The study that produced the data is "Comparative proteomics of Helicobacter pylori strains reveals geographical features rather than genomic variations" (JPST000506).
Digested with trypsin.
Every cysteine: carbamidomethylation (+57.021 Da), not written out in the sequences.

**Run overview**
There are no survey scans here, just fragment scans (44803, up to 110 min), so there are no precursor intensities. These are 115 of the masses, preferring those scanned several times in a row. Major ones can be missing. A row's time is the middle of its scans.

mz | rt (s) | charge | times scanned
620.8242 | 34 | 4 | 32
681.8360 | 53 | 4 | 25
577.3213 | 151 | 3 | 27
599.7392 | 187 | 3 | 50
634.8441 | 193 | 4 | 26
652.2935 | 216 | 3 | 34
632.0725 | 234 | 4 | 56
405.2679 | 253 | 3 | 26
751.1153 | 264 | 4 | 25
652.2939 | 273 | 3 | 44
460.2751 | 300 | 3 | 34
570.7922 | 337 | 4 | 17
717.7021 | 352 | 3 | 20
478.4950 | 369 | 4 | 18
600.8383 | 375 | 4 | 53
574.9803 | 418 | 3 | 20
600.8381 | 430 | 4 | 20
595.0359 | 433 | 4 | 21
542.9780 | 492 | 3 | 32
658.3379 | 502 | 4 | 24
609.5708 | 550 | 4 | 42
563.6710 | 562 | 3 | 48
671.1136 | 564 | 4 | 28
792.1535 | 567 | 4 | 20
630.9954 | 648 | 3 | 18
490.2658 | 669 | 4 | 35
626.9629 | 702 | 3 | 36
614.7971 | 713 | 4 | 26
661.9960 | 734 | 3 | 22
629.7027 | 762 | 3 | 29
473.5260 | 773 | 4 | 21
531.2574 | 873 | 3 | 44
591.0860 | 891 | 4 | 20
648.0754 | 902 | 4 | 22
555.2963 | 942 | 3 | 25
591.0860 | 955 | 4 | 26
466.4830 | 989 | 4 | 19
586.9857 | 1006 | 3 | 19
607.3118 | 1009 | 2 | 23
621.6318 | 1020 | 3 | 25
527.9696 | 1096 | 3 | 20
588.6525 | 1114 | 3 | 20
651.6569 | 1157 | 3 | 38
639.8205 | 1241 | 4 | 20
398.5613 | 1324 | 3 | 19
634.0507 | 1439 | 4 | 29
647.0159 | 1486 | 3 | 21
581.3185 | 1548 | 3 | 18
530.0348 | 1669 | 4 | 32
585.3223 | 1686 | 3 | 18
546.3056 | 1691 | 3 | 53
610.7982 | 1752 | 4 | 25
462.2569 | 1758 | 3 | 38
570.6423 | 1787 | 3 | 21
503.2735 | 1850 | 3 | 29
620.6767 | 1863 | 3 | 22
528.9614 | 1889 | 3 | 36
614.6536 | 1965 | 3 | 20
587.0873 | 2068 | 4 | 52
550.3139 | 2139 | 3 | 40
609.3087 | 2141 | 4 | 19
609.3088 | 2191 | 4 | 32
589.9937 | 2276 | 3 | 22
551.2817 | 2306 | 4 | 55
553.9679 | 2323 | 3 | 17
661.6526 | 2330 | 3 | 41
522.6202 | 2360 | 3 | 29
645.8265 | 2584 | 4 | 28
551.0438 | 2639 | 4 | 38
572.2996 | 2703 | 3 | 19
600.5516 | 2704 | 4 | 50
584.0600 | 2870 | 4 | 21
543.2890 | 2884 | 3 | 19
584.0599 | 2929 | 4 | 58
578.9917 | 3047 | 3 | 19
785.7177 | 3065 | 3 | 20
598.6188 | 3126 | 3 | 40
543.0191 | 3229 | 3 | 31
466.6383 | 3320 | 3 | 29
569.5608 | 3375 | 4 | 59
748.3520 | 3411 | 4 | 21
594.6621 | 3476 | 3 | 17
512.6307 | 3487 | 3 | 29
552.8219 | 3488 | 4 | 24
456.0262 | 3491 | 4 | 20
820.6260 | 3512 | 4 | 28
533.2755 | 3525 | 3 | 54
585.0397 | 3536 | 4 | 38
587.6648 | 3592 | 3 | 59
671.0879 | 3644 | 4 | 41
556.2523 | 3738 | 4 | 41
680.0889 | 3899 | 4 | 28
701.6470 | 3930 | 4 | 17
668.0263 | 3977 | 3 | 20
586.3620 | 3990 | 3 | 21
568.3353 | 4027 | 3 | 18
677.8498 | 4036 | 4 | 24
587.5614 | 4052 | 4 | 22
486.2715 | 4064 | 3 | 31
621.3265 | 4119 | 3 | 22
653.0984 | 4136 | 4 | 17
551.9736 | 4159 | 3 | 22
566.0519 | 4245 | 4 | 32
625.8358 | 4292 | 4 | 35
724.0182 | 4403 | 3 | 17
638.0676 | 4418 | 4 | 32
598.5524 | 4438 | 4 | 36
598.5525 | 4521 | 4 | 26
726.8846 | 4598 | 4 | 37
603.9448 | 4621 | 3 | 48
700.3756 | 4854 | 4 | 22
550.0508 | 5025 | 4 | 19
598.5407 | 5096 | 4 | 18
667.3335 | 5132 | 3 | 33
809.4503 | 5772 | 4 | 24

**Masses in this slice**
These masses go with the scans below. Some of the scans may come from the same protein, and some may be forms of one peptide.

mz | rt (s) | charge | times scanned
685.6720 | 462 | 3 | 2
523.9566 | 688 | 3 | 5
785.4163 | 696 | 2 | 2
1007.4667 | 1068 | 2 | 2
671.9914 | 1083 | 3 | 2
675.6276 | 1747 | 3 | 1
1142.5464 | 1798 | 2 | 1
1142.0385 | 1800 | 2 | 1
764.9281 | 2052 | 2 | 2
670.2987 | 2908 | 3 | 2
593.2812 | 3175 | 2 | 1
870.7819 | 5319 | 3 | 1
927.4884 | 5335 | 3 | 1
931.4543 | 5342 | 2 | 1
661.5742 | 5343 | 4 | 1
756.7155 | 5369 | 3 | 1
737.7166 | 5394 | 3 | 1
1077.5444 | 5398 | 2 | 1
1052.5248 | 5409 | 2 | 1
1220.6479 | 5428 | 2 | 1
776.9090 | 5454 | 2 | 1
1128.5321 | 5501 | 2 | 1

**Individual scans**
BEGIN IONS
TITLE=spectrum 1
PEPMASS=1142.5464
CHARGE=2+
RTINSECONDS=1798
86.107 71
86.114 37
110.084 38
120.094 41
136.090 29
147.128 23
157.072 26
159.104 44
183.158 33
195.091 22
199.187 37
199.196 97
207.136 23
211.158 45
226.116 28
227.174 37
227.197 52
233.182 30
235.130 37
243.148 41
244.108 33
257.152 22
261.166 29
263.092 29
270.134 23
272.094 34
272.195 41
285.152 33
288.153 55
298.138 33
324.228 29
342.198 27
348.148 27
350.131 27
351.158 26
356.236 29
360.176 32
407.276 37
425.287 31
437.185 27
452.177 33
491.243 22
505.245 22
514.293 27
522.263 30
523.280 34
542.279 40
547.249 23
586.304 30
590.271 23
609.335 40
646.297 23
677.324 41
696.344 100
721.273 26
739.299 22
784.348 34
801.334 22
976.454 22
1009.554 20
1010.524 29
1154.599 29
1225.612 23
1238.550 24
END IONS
Interpretation: LLEWLDNEM[Oxidation]DSLISSDFLK
Certainty: highly likely
Source protein: Transporter substrate-binding domain-containing protein (F7218_05545, A0A0K9MTS5) (or a close relative)
Peak annotations:
199.187 → a2
227.174 → b2
407.276 → y3
514.293 → a4
542.279 → b4
609.335 → y5
696.344 → y6
1009.554 → y9

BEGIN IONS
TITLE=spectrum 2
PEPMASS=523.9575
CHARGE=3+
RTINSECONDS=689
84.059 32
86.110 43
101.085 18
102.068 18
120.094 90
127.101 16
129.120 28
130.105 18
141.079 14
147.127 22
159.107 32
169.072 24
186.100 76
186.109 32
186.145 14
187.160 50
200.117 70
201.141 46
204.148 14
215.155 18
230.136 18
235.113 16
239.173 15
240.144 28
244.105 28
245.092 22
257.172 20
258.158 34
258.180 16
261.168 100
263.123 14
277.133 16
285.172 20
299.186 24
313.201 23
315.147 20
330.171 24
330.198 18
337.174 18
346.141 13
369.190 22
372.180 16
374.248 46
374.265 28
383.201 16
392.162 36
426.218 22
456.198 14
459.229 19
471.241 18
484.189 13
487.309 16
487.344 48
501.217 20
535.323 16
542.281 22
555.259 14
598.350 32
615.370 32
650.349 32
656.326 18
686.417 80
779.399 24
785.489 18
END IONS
Interpretation: ANVWANEVAQILGGK
Certainty: almost certain
Source protein: Alanine--tRNA ligase (alaS, P56452)
Peak annotations:
257.172 → a3
374.248 → y4
471.241 → b4
487.309 → y5
542.281 → b5
598.350 → y6-NH3
615.370 → y6
656.326 → b6
686.417 → y7
785.489 → y8

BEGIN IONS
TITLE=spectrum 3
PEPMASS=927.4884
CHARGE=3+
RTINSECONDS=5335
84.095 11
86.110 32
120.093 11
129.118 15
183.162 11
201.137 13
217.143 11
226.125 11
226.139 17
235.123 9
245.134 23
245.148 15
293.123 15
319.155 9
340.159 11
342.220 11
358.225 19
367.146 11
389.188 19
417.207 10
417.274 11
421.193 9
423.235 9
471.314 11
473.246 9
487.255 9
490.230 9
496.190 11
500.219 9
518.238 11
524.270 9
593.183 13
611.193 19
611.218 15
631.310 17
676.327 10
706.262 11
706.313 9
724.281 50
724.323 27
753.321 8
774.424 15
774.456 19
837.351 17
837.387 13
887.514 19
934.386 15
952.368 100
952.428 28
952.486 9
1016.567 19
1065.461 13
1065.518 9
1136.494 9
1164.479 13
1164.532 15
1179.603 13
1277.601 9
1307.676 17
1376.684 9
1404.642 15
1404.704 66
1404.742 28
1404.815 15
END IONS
Interpretation: HGGDEDLLDIVLVPGAYELPFILER
Certainty: about even
Not ruled out: HGGDEDLLDLVLVPGAYELPFILER (about even)
These differ only by I and L, which have the same mass.
Source protein: 6,7-dimethyl-8-ribityllumazine synthase (ribH, A0A6F8EW73)
Peak annotations (top candidate):
367.146 → b4
487.255 → int ELPF
496.190 → b5
593.183 → b6-H2O
611.193 → b6
706.262 → b7-H2O
724.281 → b7
774.456 → y6
837.387 → b8
887.514 → y7
934.386 → b9-H2O
952.428 → b9
1016.567 → y8
1065.461 → b10
1164.532 → b11
1179.603 → y9
1277.601 → b12
1307.676 → y11
1376.684 → b13
1404.742 → y12

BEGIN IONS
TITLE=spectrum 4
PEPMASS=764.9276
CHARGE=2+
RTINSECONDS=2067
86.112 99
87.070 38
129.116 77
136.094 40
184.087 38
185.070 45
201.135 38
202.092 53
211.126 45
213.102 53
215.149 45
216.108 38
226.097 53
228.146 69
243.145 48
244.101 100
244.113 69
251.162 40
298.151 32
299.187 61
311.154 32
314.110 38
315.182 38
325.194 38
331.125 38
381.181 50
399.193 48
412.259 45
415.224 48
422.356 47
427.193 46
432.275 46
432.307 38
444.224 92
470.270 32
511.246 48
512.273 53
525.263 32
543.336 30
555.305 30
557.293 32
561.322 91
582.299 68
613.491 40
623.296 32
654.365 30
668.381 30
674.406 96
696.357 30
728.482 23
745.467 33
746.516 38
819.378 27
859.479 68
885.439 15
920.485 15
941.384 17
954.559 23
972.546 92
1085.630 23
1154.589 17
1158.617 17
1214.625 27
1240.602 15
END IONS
Interpretation: LSNEILNALETALK
Certainty: almost certain
Source protein: Hydrogenase biosynthesis protein HydD (hydD, A0A7K1P259)
Peak annotations:
298.151 → b3-NH3
331.125 → int SNE
412.259 → int ILNA
427.193 → b4-NH3
432.275 → y4
444.224 → b4
543.336 → y10 2+
557.293 → b5
561.322 → y5
674.406 → y6
745.467 → y7
859.479 → y8
954.559 → y9-H2O
972.546 → y9
1085.630 → y10

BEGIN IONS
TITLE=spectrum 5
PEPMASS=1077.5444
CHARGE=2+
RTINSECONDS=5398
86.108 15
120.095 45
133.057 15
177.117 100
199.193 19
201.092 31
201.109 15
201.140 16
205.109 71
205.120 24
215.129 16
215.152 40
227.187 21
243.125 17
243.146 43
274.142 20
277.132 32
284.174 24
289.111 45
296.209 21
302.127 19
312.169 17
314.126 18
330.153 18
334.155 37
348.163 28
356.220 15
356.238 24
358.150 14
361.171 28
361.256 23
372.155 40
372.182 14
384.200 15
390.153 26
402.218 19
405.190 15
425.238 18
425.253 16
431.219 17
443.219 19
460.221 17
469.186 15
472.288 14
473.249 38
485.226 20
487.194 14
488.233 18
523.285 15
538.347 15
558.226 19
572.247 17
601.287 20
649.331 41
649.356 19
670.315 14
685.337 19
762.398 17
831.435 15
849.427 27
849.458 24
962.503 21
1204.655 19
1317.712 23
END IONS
Interpretation: GFEAMSTLIELLSLCQTLK
Certainty: highly likely
Source protein: 6,7-dimethyl-8-ribityllumazine synthase (ribH, A0A6F8EW73)
Peak annotations:
361.256 → y3
405.190 → b4
472.288 → y4-NH3
649.331 → y5
762.398 → y6
831.435 → y7-H2O
849.458 → y7
962.503 → y8
1204.655 → y10
1317.712 → y11

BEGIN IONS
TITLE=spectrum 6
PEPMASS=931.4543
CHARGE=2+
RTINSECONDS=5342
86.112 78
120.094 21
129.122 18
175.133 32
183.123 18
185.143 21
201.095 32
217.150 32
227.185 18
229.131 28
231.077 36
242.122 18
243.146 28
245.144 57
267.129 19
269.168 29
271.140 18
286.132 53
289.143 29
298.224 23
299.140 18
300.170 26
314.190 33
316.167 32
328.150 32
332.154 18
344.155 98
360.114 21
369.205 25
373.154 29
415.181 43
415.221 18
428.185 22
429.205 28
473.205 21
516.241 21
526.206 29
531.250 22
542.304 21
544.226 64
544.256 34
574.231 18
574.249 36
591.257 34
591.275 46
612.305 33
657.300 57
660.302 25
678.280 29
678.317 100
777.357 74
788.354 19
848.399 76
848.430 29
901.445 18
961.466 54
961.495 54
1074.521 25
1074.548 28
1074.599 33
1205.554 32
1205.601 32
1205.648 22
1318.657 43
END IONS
Interpretation: DDLAEIMLLAVSPGMMR
Certainty: almost certain
Source protein: Urease accessory protein UreH (ureH, Q09067)
Peak annotations:
289.143 → y2-NH3
344.155 → b3
373.154 → int SPGM
415.181 → b4
429.205 → int DLAE
526.206 → b5-H2O
544.226 → b5
574.249 → y5-NH3
591.275 → y5
657.300 → b6
660.302 → y6-H2O
678.317 → y6
777.357 → y7
788.354 → b7
848.399 → y8
901.445 → b8
961.495 → y9
1074.599 → y10
1205.601 → y11
1318.657 → y12

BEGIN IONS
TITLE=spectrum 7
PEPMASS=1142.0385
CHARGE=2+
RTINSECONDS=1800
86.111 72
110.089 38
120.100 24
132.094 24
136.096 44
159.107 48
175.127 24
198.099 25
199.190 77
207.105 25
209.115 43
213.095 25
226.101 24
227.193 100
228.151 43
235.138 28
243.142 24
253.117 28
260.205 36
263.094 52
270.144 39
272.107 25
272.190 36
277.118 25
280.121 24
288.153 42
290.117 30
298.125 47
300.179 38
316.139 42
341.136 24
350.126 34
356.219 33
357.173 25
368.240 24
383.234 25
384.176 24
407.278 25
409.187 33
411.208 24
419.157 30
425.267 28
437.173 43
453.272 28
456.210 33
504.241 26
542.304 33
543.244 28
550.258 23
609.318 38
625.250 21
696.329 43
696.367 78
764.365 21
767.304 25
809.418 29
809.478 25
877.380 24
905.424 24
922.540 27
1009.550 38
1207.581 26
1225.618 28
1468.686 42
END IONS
Interpretation: LLEWLNNEM[Oxidation]DSLISSDFLK
Certainty: almost certain
Source protein: Transporter substrate-binding domain-containing protein (F7218_05545, A0A0K9MTS5)
Peak annotations:
199.190 → a2
260.205 → y2
356.219 → b3
407.278 → y3
542.304 → b4
609.318 → y5
696.367 → y6
809.418 → y7
922.540 → y8
1009.550 → y9

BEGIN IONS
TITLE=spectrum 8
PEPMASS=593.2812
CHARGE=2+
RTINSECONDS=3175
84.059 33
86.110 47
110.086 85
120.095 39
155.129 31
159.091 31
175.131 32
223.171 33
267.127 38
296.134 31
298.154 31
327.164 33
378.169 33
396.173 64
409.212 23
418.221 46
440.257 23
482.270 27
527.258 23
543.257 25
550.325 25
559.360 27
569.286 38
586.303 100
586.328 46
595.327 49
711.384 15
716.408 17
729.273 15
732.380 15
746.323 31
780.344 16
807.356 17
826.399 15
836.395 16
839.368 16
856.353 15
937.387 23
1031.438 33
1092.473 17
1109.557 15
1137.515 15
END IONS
Interpretation: unidentified

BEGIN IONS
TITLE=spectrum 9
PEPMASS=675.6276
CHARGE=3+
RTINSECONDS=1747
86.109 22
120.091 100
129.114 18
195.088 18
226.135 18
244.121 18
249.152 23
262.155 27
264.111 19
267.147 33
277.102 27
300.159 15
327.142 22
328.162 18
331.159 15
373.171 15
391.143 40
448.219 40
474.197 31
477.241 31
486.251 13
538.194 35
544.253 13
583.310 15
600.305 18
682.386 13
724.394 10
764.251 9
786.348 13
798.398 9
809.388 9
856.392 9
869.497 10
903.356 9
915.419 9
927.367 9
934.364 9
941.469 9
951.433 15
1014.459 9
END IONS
Interpretation: M[Oxidation]ENFFNQFFENIGEDK
Certainty: highly likely
Source protein: GTP cyclohydrolase 1 (folE, A0AB37UZM5)
Peak annotations:
244.121 → y2-H2O
300.159 → int IGE
373.171 → y3-H2O
391.143 → b3
448.219 → y4
474.197 → b4-CH4SO
538.194 → b4
544.253 → y5-NH3
786.348 → y7-H2O
809.388 → y13-NH3 2+
927.367 → b7
951.433 → y8

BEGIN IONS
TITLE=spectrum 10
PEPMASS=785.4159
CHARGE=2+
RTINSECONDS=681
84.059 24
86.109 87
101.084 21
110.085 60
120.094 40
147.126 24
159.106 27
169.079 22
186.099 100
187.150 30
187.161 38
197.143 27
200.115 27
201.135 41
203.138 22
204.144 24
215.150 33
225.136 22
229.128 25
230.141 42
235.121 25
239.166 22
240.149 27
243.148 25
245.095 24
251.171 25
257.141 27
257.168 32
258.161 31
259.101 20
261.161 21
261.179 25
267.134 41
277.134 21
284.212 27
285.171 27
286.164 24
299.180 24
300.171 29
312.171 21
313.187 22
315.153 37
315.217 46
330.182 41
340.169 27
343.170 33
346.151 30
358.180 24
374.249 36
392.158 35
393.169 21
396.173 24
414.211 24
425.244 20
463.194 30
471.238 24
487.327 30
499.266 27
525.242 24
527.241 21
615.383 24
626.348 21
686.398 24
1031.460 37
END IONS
Same neutral mass as scan 2, in a different charge state and at about the same time. Shared peaks include that scan's b4, y4 and y6.
Interpretation: ANVWANEVAQILGGK
Certainty: highly likely
Source protein: Alanine--tRNA ligase (alaS, P56452)
Peak annotations:
243.148 → y3-H2O
257.168 → a3
261.161 → y3
374.249 → y4
471.238 → b4
487.327 → y5
525.242 → b5-NH3
615.383 → y6
686.398 → y7

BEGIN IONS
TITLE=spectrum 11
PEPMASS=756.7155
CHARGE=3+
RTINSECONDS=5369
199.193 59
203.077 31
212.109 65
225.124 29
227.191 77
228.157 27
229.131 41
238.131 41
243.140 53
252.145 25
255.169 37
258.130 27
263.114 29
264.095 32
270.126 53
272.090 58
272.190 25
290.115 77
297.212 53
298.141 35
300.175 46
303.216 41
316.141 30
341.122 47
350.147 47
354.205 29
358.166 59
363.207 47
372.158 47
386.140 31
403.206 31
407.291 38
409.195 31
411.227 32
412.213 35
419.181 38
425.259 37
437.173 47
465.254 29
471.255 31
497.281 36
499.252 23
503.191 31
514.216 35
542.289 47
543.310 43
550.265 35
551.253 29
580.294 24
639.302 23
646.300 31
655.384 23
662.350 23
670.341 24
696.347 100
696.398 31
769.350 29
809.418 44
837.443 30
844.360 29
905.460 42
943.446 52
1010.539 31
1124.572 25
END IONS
Interpretation: LLEWLDNEMDSLISSDFLK
Certainty: highly likely
Source protein: Transporter substrate-binding domain-containing protein (F7218_05545, A0A0K9MTS5) (or a close relative)
Peak annotations:
542.289 → b4
655.384 → b5
696.347 → y6
809.418 → y7
1124.572 → y10

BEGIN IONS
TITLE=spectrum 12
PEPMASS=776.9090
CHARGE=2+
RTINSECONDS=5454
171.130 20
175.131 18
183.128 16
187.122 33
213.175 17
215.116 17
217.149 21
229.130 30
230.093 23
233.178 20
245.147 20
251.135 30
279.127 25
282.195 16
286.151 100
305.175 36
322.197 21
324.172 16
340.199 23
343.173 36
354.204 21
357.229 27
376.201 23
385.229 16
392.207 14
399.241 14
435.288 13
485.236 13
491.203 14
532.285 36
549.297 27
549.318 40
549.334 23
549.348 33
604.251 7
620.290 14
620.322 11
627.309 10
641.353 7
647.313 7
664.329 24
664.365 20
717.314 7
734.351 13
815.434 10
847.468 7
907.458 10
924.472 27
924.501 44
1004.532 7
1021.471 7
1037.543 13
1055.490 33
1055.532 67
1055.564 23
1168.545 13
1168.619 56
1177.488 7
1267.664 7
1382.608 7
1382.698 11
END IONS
Interpretation: GLDVLMFIDNIFR
Certainty: almost certain
Source protein: ATP synthase subunit beta (atpD, P55988)
Peak annotations:
322.197 → y2
392.207 → int LMF
435.288 → y3
532.285 → y4-NH3
549.318 → y4
647.313 → y5-NH3
664.329 → y5
907.458 → y7-NH3
924.501 → y7
1004.532 → b9
1037.543 → y8-H2O
1055.532 → y8
1168.619 → y9
1267.664 → y10
1382.698 → y11

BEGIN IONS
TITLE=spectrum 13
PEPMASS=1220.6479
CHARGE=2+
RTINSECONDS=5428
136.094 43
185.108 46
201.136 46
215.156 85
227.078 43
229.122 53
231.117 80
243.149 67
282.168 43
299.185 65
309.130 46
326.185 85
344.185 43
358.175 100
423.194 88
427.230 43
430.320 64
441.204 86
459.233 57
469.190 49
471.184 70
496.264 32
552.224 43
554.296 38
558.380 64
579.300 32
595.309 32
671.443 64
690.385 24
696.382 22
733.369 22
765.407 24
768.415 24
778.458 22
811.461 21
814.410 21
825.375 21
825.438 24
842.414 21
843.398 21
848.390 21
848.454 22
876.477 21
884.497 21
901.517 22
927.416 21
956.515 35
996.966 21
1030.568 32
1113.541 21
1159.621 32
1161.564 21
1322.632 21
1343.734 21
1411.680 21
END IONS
Interpretation: LEDITEILGLAIEEETIQGILK
Certainty: highly likely
Source protein: a variant or close relative of Phenylalanine--tRNA ligase beta subunit (pheT, P56145)
Peak annotations:
358.175 → b3
554.296 → b5-H2O
558.380 → y5
671.443 → y6
814.410 → b7
884.497 → y8-NH3
901.517 → y8
1030.568 → y9
1159.621 → y10
1343.734 → y12

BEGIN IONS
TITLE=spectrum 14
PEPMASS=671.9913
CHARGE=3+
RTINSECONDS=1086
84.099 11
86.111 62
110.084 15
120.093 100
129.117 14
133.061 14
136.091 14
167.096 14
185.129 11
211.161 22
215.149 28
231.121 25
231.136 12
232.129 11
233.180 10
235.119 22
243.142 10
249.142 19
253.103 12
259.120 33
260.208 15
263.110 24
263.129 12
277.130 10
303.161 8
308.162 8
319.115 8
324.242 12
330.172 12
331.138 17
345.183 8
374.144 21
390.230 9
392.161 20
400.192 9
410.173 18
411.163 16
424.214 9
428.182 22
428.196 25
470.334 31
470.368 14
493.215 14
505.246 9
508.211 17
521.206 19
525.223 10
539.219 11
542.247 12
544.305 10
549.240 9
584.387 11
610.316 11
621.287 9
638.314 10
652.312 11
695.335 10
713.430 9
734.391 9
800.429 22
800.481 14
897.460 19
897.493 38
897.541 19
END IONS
Interpretation: EFDFLSCAFPSENPLLK
Certainty: almost certain
Source protein: DNA polymerase I (polA, Q9ZJE9)
Peak annotations:
259.120 → b2-H2O
260.208 → y2
277.130 → b2
374.144 → b3-H2O
392.161 → b3
470.334 → y4
521.206 → b4-H2O
539.219 → b4
584.387 → y5
638.314 → y11 2+
652.312 → b5
713.430 → y6
800.429 → y7
897.493 → y8

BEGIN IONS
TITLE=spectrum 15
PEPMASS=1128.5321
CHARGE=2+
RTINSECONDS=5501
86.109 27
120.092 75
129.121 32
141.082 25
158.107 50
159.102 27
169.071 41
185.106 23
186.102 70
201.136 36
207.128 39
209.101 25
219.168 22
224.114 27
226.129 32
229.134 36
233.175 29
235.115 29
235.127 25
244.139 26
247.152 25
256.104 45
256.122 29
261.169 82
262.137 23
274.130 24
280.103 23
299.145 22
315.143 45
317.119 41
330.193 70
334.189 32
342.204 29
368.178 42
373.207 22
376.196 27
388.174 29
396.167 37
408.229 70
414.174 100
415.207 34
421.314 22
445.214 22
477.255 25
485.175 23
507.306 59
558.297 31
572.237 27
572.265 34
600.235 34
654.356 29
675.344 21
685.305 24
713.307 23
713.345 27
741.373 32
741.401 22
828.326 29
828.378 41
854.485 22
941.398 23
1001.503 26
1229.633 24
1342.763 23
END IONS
Interpretation: NAEPSGGDWLDIFLSFVFNK
Certainty: highly likely
Source protein: Cag pathogenicity island protein CagA (CagA, A0A097ZNM8)
Peak annotations:
244.139 → y2-NH3
315.143 → b3
408.229 → y3
507.306 → y4
654.356 → y5
741.401 → y6
854.485 → y7
1229.633 → y10
1342.763 → y11

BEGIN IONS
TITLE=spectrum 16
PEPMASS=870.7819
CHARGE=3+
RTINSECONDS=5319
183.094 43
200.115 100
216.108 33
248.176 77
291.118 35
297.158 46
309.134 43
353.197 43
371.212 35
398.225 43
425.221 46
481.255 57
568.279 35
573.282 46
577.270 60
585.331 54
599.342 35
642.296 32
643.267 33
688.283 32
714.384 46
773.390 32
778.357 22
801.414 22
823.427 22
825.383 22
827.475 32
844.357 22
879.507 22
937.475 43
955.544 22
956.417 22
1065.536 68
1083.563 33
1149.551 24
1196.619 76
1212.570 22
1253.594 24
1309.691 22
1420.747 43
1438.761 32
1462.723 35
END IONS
Interpretation: AQLQNTVQSMAELLQQIEHSITK
Certainty: highly likely
Source protein: a variant or close relative of Hop family outer membrane protein HopL (hopL, A0AAW8XG43)
Peak annotations:
585.331 → y5
714.384 → y6
827.475 → y7
937.475 → y8-H2O
955.544 → y8
1065.536 → y9-H2O
1083.563 → y9
1149.551 → y20 2+
1196.619 → y10
1309.691 → y11
1420.747 → y12-H2O
1438.761 → y12

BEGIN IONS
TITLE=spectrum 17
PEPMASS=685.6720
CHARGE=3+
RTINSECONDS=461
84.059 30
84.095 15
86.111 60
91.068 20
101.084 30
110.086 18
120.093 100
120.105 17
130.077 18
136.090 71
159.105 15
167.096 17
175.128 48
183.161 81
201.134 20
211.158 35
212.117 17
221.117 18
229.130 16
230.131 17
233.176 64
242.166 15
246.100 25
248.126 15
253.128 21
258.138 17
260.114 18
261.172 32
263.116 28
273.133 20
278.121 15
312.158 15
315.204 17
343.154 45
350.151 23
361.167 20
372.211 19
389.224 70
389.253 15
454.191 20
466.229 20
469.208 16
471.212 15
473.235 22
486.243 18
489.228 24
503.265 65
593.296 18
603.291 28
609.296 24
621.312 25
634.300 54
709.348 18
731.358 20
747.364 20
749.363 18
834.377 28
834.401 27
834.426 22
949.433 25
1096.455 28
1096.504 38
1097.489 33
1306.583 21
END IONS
Interpretation: FIQMTQPIFDSLMNVDR
Certainty: almost certain
Source protein: Tumor necrosis factor alpha-inducing protein (F7218_05740, A0A7K1P0X1)
Peak annotations:
389.224 → b3
466.229 → y8-H2O 2+
473.235 → int PIFD
486.243 → y4-NH3
503.265 → y4
603.291 → b5-H2O
621.312 → b5
634.300 → y5
709.348 → y12-NH3 2+
731.358 → b6-H2O
747.364 → y6
749.363 → b6
834.426 → y7
949.433 → y8
1096.504 → y9
1097.489 → y9 iso1

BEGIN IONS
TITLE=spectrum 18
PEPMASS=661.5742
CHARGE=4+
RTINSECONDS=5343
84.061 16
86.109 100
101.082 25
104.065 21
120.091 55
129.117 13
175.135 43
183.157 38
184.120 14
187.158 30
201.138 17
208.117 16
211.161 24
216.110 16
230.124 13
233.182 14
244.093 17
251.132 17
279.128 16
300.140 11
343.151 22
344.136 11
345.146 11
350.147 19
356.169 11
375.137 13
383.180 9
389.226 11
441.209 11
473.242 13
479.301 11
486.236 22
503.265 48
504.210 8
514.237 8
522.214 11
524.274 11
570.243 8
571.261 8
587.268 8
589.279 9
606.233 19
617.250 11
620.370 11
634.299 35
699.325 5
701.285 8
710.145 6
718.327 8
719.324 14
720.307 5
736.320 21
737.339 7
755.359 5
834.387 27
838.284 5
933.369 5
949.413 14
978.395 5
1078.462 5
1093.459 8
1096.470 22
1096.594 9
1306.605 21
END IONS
Interpretation: ITNEMFIQMTKPIFDSLMNVDR
Certainty: about even
Not ruled out: ITNEMFIQMTQPIFDSLMNVDR (about even)
More than one peptide fits the precursor and some of the fragments.
Peak annotations (top candidate):
389.226 → y3
441.209 → b4-NH3
486.236 → y4-NH3
503.265 → y4
571.261 → b5-H2O
589.279 → b5
617.250 → y5-NH3
634.299 → y5
718.327 → b6-H2O
719.324 → b6-NH3
736.320 → b6
834.387 → y7
949.413 → y8
1078.462 → y9-H2O
1096.470 → y9
1306.605 → y11

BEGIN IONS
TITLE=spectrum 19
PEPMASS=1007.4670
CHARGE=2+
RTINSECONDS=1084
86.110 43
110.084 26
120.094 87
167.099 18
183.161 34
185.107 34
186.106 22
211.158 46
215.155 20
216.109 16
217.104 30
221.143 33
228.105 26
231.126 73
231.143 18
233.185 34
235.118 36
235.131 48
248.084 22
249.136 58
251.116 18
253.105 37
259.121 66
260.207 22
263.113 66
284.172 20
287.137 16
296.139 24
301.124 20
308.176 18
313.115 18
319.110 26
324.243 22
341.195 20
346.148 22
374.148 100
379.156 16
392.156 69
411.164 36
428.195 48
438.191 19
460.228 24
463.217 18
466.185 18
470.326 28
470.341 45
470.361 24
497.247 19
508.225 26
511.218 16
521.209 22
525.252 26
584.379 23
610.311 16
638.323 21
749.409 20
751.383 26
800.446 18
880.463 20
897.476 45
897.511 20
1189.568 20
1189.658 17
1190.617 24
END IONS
Same neutral mass as scan 14, at another charge and at about the same time. Recurring here: scan 14's b3, y2, y4, y5, y7, y8 and y11 2+.
Interpretation: EFDFLSCAFPSENPLLK
Certainty: highly likely
Source protein: DNA polymerase I (polA, Q9ZJE9)
Peak annotations:
260.207 → y2
374.148 → b3-H2O
392.156 → b3
470.341 → y4
521.209 → b4-H2O
584.379 → y5
638.323 → y11 2+
800.446 → y7
880.463 → y8-NH3
897.511 → y8

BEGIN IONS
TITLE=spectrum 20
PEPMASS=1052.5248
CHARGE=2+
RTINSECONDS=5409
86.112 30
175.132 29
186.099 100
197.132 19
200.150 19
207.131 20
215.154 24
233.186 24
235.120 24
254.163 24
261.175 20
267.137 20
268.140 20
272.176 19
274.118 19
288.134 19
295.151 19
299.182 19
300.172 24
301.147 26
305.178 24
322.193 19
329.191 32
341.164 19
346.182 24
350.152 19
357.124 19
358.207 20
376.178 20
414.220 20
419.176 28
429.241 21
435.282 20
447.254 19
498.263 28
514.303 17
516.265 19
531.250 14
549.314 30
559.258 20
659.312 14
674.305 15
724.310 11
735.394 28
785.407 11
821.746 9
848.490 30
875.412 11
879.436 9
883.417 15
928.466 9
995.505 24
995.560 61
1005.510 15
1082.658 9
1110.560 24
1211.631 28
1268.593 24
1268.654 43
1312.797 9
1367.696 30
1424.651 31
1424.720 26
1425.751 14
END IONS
Interpretation: ANIFAYGVGTDFLWNLFR
Certainty: almost certain
Source protein: Hop family outer membrane protein HopL (hopL, A0AAW8XG43)
Peak annotations:
299.182 → b3
322.193 → y2
414.220 → int LWN
435.282 → y3
549.314 → y4
735.394 → y5
785.407 → y13-H2O 2+
848.490 → y6
875.412 → b9-H2O
995.560 → y7
1110.560 → y8
1211.631 → y9
1268.654 → y10
1367.696 → y11
1424.720 → y12

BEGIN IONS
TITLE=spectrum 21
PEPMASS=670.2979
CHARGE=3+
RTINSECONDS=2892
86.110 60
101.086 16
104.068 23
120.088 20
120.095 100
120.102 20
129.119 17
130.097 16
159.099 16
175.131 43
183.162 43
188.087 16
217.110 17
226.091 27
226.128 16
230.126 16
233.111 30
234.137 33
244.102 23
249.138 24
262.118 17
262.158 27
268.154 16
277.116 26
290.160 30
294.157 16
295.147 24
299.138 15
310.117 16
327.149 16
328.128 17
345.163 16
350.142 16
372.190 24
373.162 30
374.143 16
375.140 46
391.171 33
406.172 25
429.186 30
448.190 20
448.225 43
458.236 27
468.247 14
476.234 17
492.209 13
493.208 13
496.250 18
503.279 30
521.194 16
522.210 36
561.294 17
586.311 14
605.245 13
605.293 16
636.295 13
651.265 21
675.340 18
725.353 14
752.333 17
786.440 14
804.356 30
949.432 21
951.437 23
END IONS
Interpretation: MENFFNQFFENIGEDK
Certainty: almost certain
Source protein: GTP cyclohydrolase 1 (folE, A0AB37UZM5)
Peak annotations:
373.162 → y3-H2O
374.143 → y3-NH3
375.140 → b3
391.171 → y3
448.190 → y4
476.234 → y8 2+
522.210 → b4
561.294 → y5
605.293 → y10-NH3 2+
651.265 → b5-H2O
675.340 → y6
804.356 → y7
951.437 → y8

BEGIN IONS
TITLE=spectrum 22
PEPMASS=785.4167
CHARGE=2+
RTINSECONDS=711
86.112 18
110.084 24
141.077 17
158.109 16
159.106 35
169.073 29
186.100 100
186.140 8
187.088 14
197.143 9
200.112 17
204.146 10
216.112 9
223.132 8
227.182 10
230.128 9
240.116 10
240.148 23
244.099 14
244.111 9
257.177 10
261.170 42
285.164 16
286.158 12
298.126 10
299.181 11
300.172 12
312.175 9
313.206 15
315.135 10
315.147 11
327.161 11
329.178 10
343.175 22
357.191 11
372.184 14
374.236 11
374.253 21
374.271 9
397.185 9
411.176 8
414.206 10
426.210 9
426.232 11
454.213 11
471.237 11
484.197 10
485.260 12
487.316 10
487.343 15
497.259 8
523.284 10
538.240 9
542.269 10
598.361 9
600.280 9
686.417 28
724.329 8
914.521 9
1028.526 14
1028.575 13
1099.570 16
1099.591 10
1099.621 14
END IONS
The same neutral mass as scan 2, in a different charge state and at about the same time. Recurring here: that scan's b4, b5, y5 and y7.
Interpretation: ANVWANEVAQILGGK
Certainty: highly likely
Source protein: Alanine--tRNA ligase (alaS, P56452)
Peak annotations:
285.164 → b3
374.236 → y4
454.213 → b4-NH3
471.237 → b4
487.316 → y5
542.269 → b5
598.361 → y6-NH3
686.417 → y7
914.521 → y9
1028.575 → y10
1099.621 → y11

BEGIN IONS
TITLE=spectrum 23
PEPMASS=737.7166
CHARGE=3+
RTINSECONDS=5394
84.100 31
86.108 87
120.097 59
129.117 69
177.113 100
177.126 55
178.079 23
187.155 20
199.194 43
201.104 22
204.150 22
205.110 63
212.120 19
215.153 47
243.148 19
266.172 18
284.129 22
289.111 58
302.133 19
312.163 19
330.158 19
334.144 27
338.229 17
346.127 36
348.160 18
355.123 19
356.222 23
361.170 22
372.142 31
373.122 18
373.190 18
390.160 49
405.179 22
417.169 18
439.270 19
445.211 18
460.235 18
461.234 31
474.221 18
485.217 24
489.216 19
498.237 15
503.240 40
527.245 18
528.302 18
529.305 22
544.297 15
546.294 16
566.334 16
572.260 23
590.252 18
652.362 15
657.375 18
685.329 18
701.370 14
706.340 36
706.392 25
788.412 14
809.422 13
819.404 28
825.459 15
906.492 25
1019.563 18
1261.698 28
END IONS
Compared with scan 5, the neutral mass is about 57.05 Da heavier. The peaks in common include that scan's b4. Shifted by that mass: that scan's y7 to 906.492 (y8 here), y8 to 1019.563 (y9 here), y10 to 1261.698 (y11 here).
Interpretation: GFEAMSTLIELLSLCQTLKG
Certainty: highly likely
Source protein: 6,7-dimethyl-8-ribityllumazine synthase (ribH, A0A6F8EW73)
Peak annotations:
334.144 → b3
405.179 → b4
529.305 → y5-NH3
906.492 → y8
1019.563 → y9
1261.698 → y11

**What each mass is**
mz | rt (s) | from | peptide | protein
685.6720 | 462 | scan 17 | FIQMTQPIFDSLMNVDR | Tumor necrosis factor alpha-inducing protein (A0A7K1P0X1)
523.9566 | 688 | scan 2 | ANVWANEVAQILGGK | alaS
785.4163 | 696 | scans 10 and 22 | ANVWANEVAQILGGK | alaS
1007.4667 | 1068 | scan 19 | EFDFLSCAFPSENPLLK | polA
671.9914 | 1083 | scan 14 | EFDFLSCAFPSENPLLK | polA
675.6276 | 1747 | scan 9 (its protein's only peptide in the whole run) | M[Oxidation]ENFFNQFFENIGEDK | folE (rests on one peptide)
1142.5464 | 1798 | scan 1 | LLEWLDNEM[Oxidation]DSLISSDFLK | Transporter substrate-binding domain-containing protein (A0A0K9MTS5) (or a close relative)
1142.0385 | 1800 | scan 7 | LLEWLNNEM[Oxidation]DSLISSDFLK | Transporter substrate-binding domain-containing protein (A0A0K9MTS5)
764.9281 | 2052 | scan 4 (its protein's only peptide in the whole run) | LSNEILNALETALK | hydD (rests on one peptide)
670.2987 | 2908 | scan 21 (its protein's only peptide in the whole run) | MENFFNQFFENIGEDK | folE (rests on one peptide)
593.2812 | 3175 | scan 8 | unknown | -
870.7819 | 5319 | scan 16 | AQLQNTVQSMAELLQQIEHSITK | a variant or close relative of hopL
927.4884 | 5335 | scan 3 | HGGDEDLLDIVLVPGAYELPFILER (I or L uncertain) | ribH
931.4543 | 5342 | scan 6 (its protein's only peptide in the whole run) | DDLAEIMLLAVSPGMMR | ureH (rests on one peptide)
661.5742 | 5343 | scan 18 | ITNEMFIQMTKPIFDSLMNVDR (only a guess) | -
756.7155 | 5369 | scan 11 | LLEWLDNEMDSLISSDFLK | Transporter substrate-binding domain-containing protein (A0A0K9MTS5) (or a close relative)
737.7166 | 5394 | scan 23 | GFEAMSTLIELLSLCQTLKG | ribH
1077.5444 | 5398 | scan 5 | GFEAMSTLIELLSLCQTLK | ribH
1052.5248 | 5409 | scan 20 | ANIFAYGVGTDFLWNLFR | hopL
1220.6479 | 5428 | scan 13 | LEDITEILGLAIEEETIQGILK | a variant or close relative of pheT
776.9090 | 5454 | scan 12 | GLDVLMFIDNIFR | atpD
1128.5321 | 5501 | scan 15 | NAEPSGGDWLDIFLSFVFNK | CagA

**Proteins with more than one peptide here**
- Scans 1, 7 and 11: 2 peptides of Transporter substrate-binding domain-containing protein (F7218_05545, A0A0K9MTS5). These scans cover residues 236-254 of its 277 residues. 1 of the peptides could also come from a close relative.
- Scans 3, 5 and 23: 3 peptides of 6,7-dimethyl-8-ribityllumazine synthase (ribH, A0A6F8EW73). These scans cover residues 42-66 and 137-156 of its 156 residues.
- Scans 16 and 20: 2 peptides of Hop family outer membrane protein HopL (hopL, A0AAW8XG43) or of its close relatives.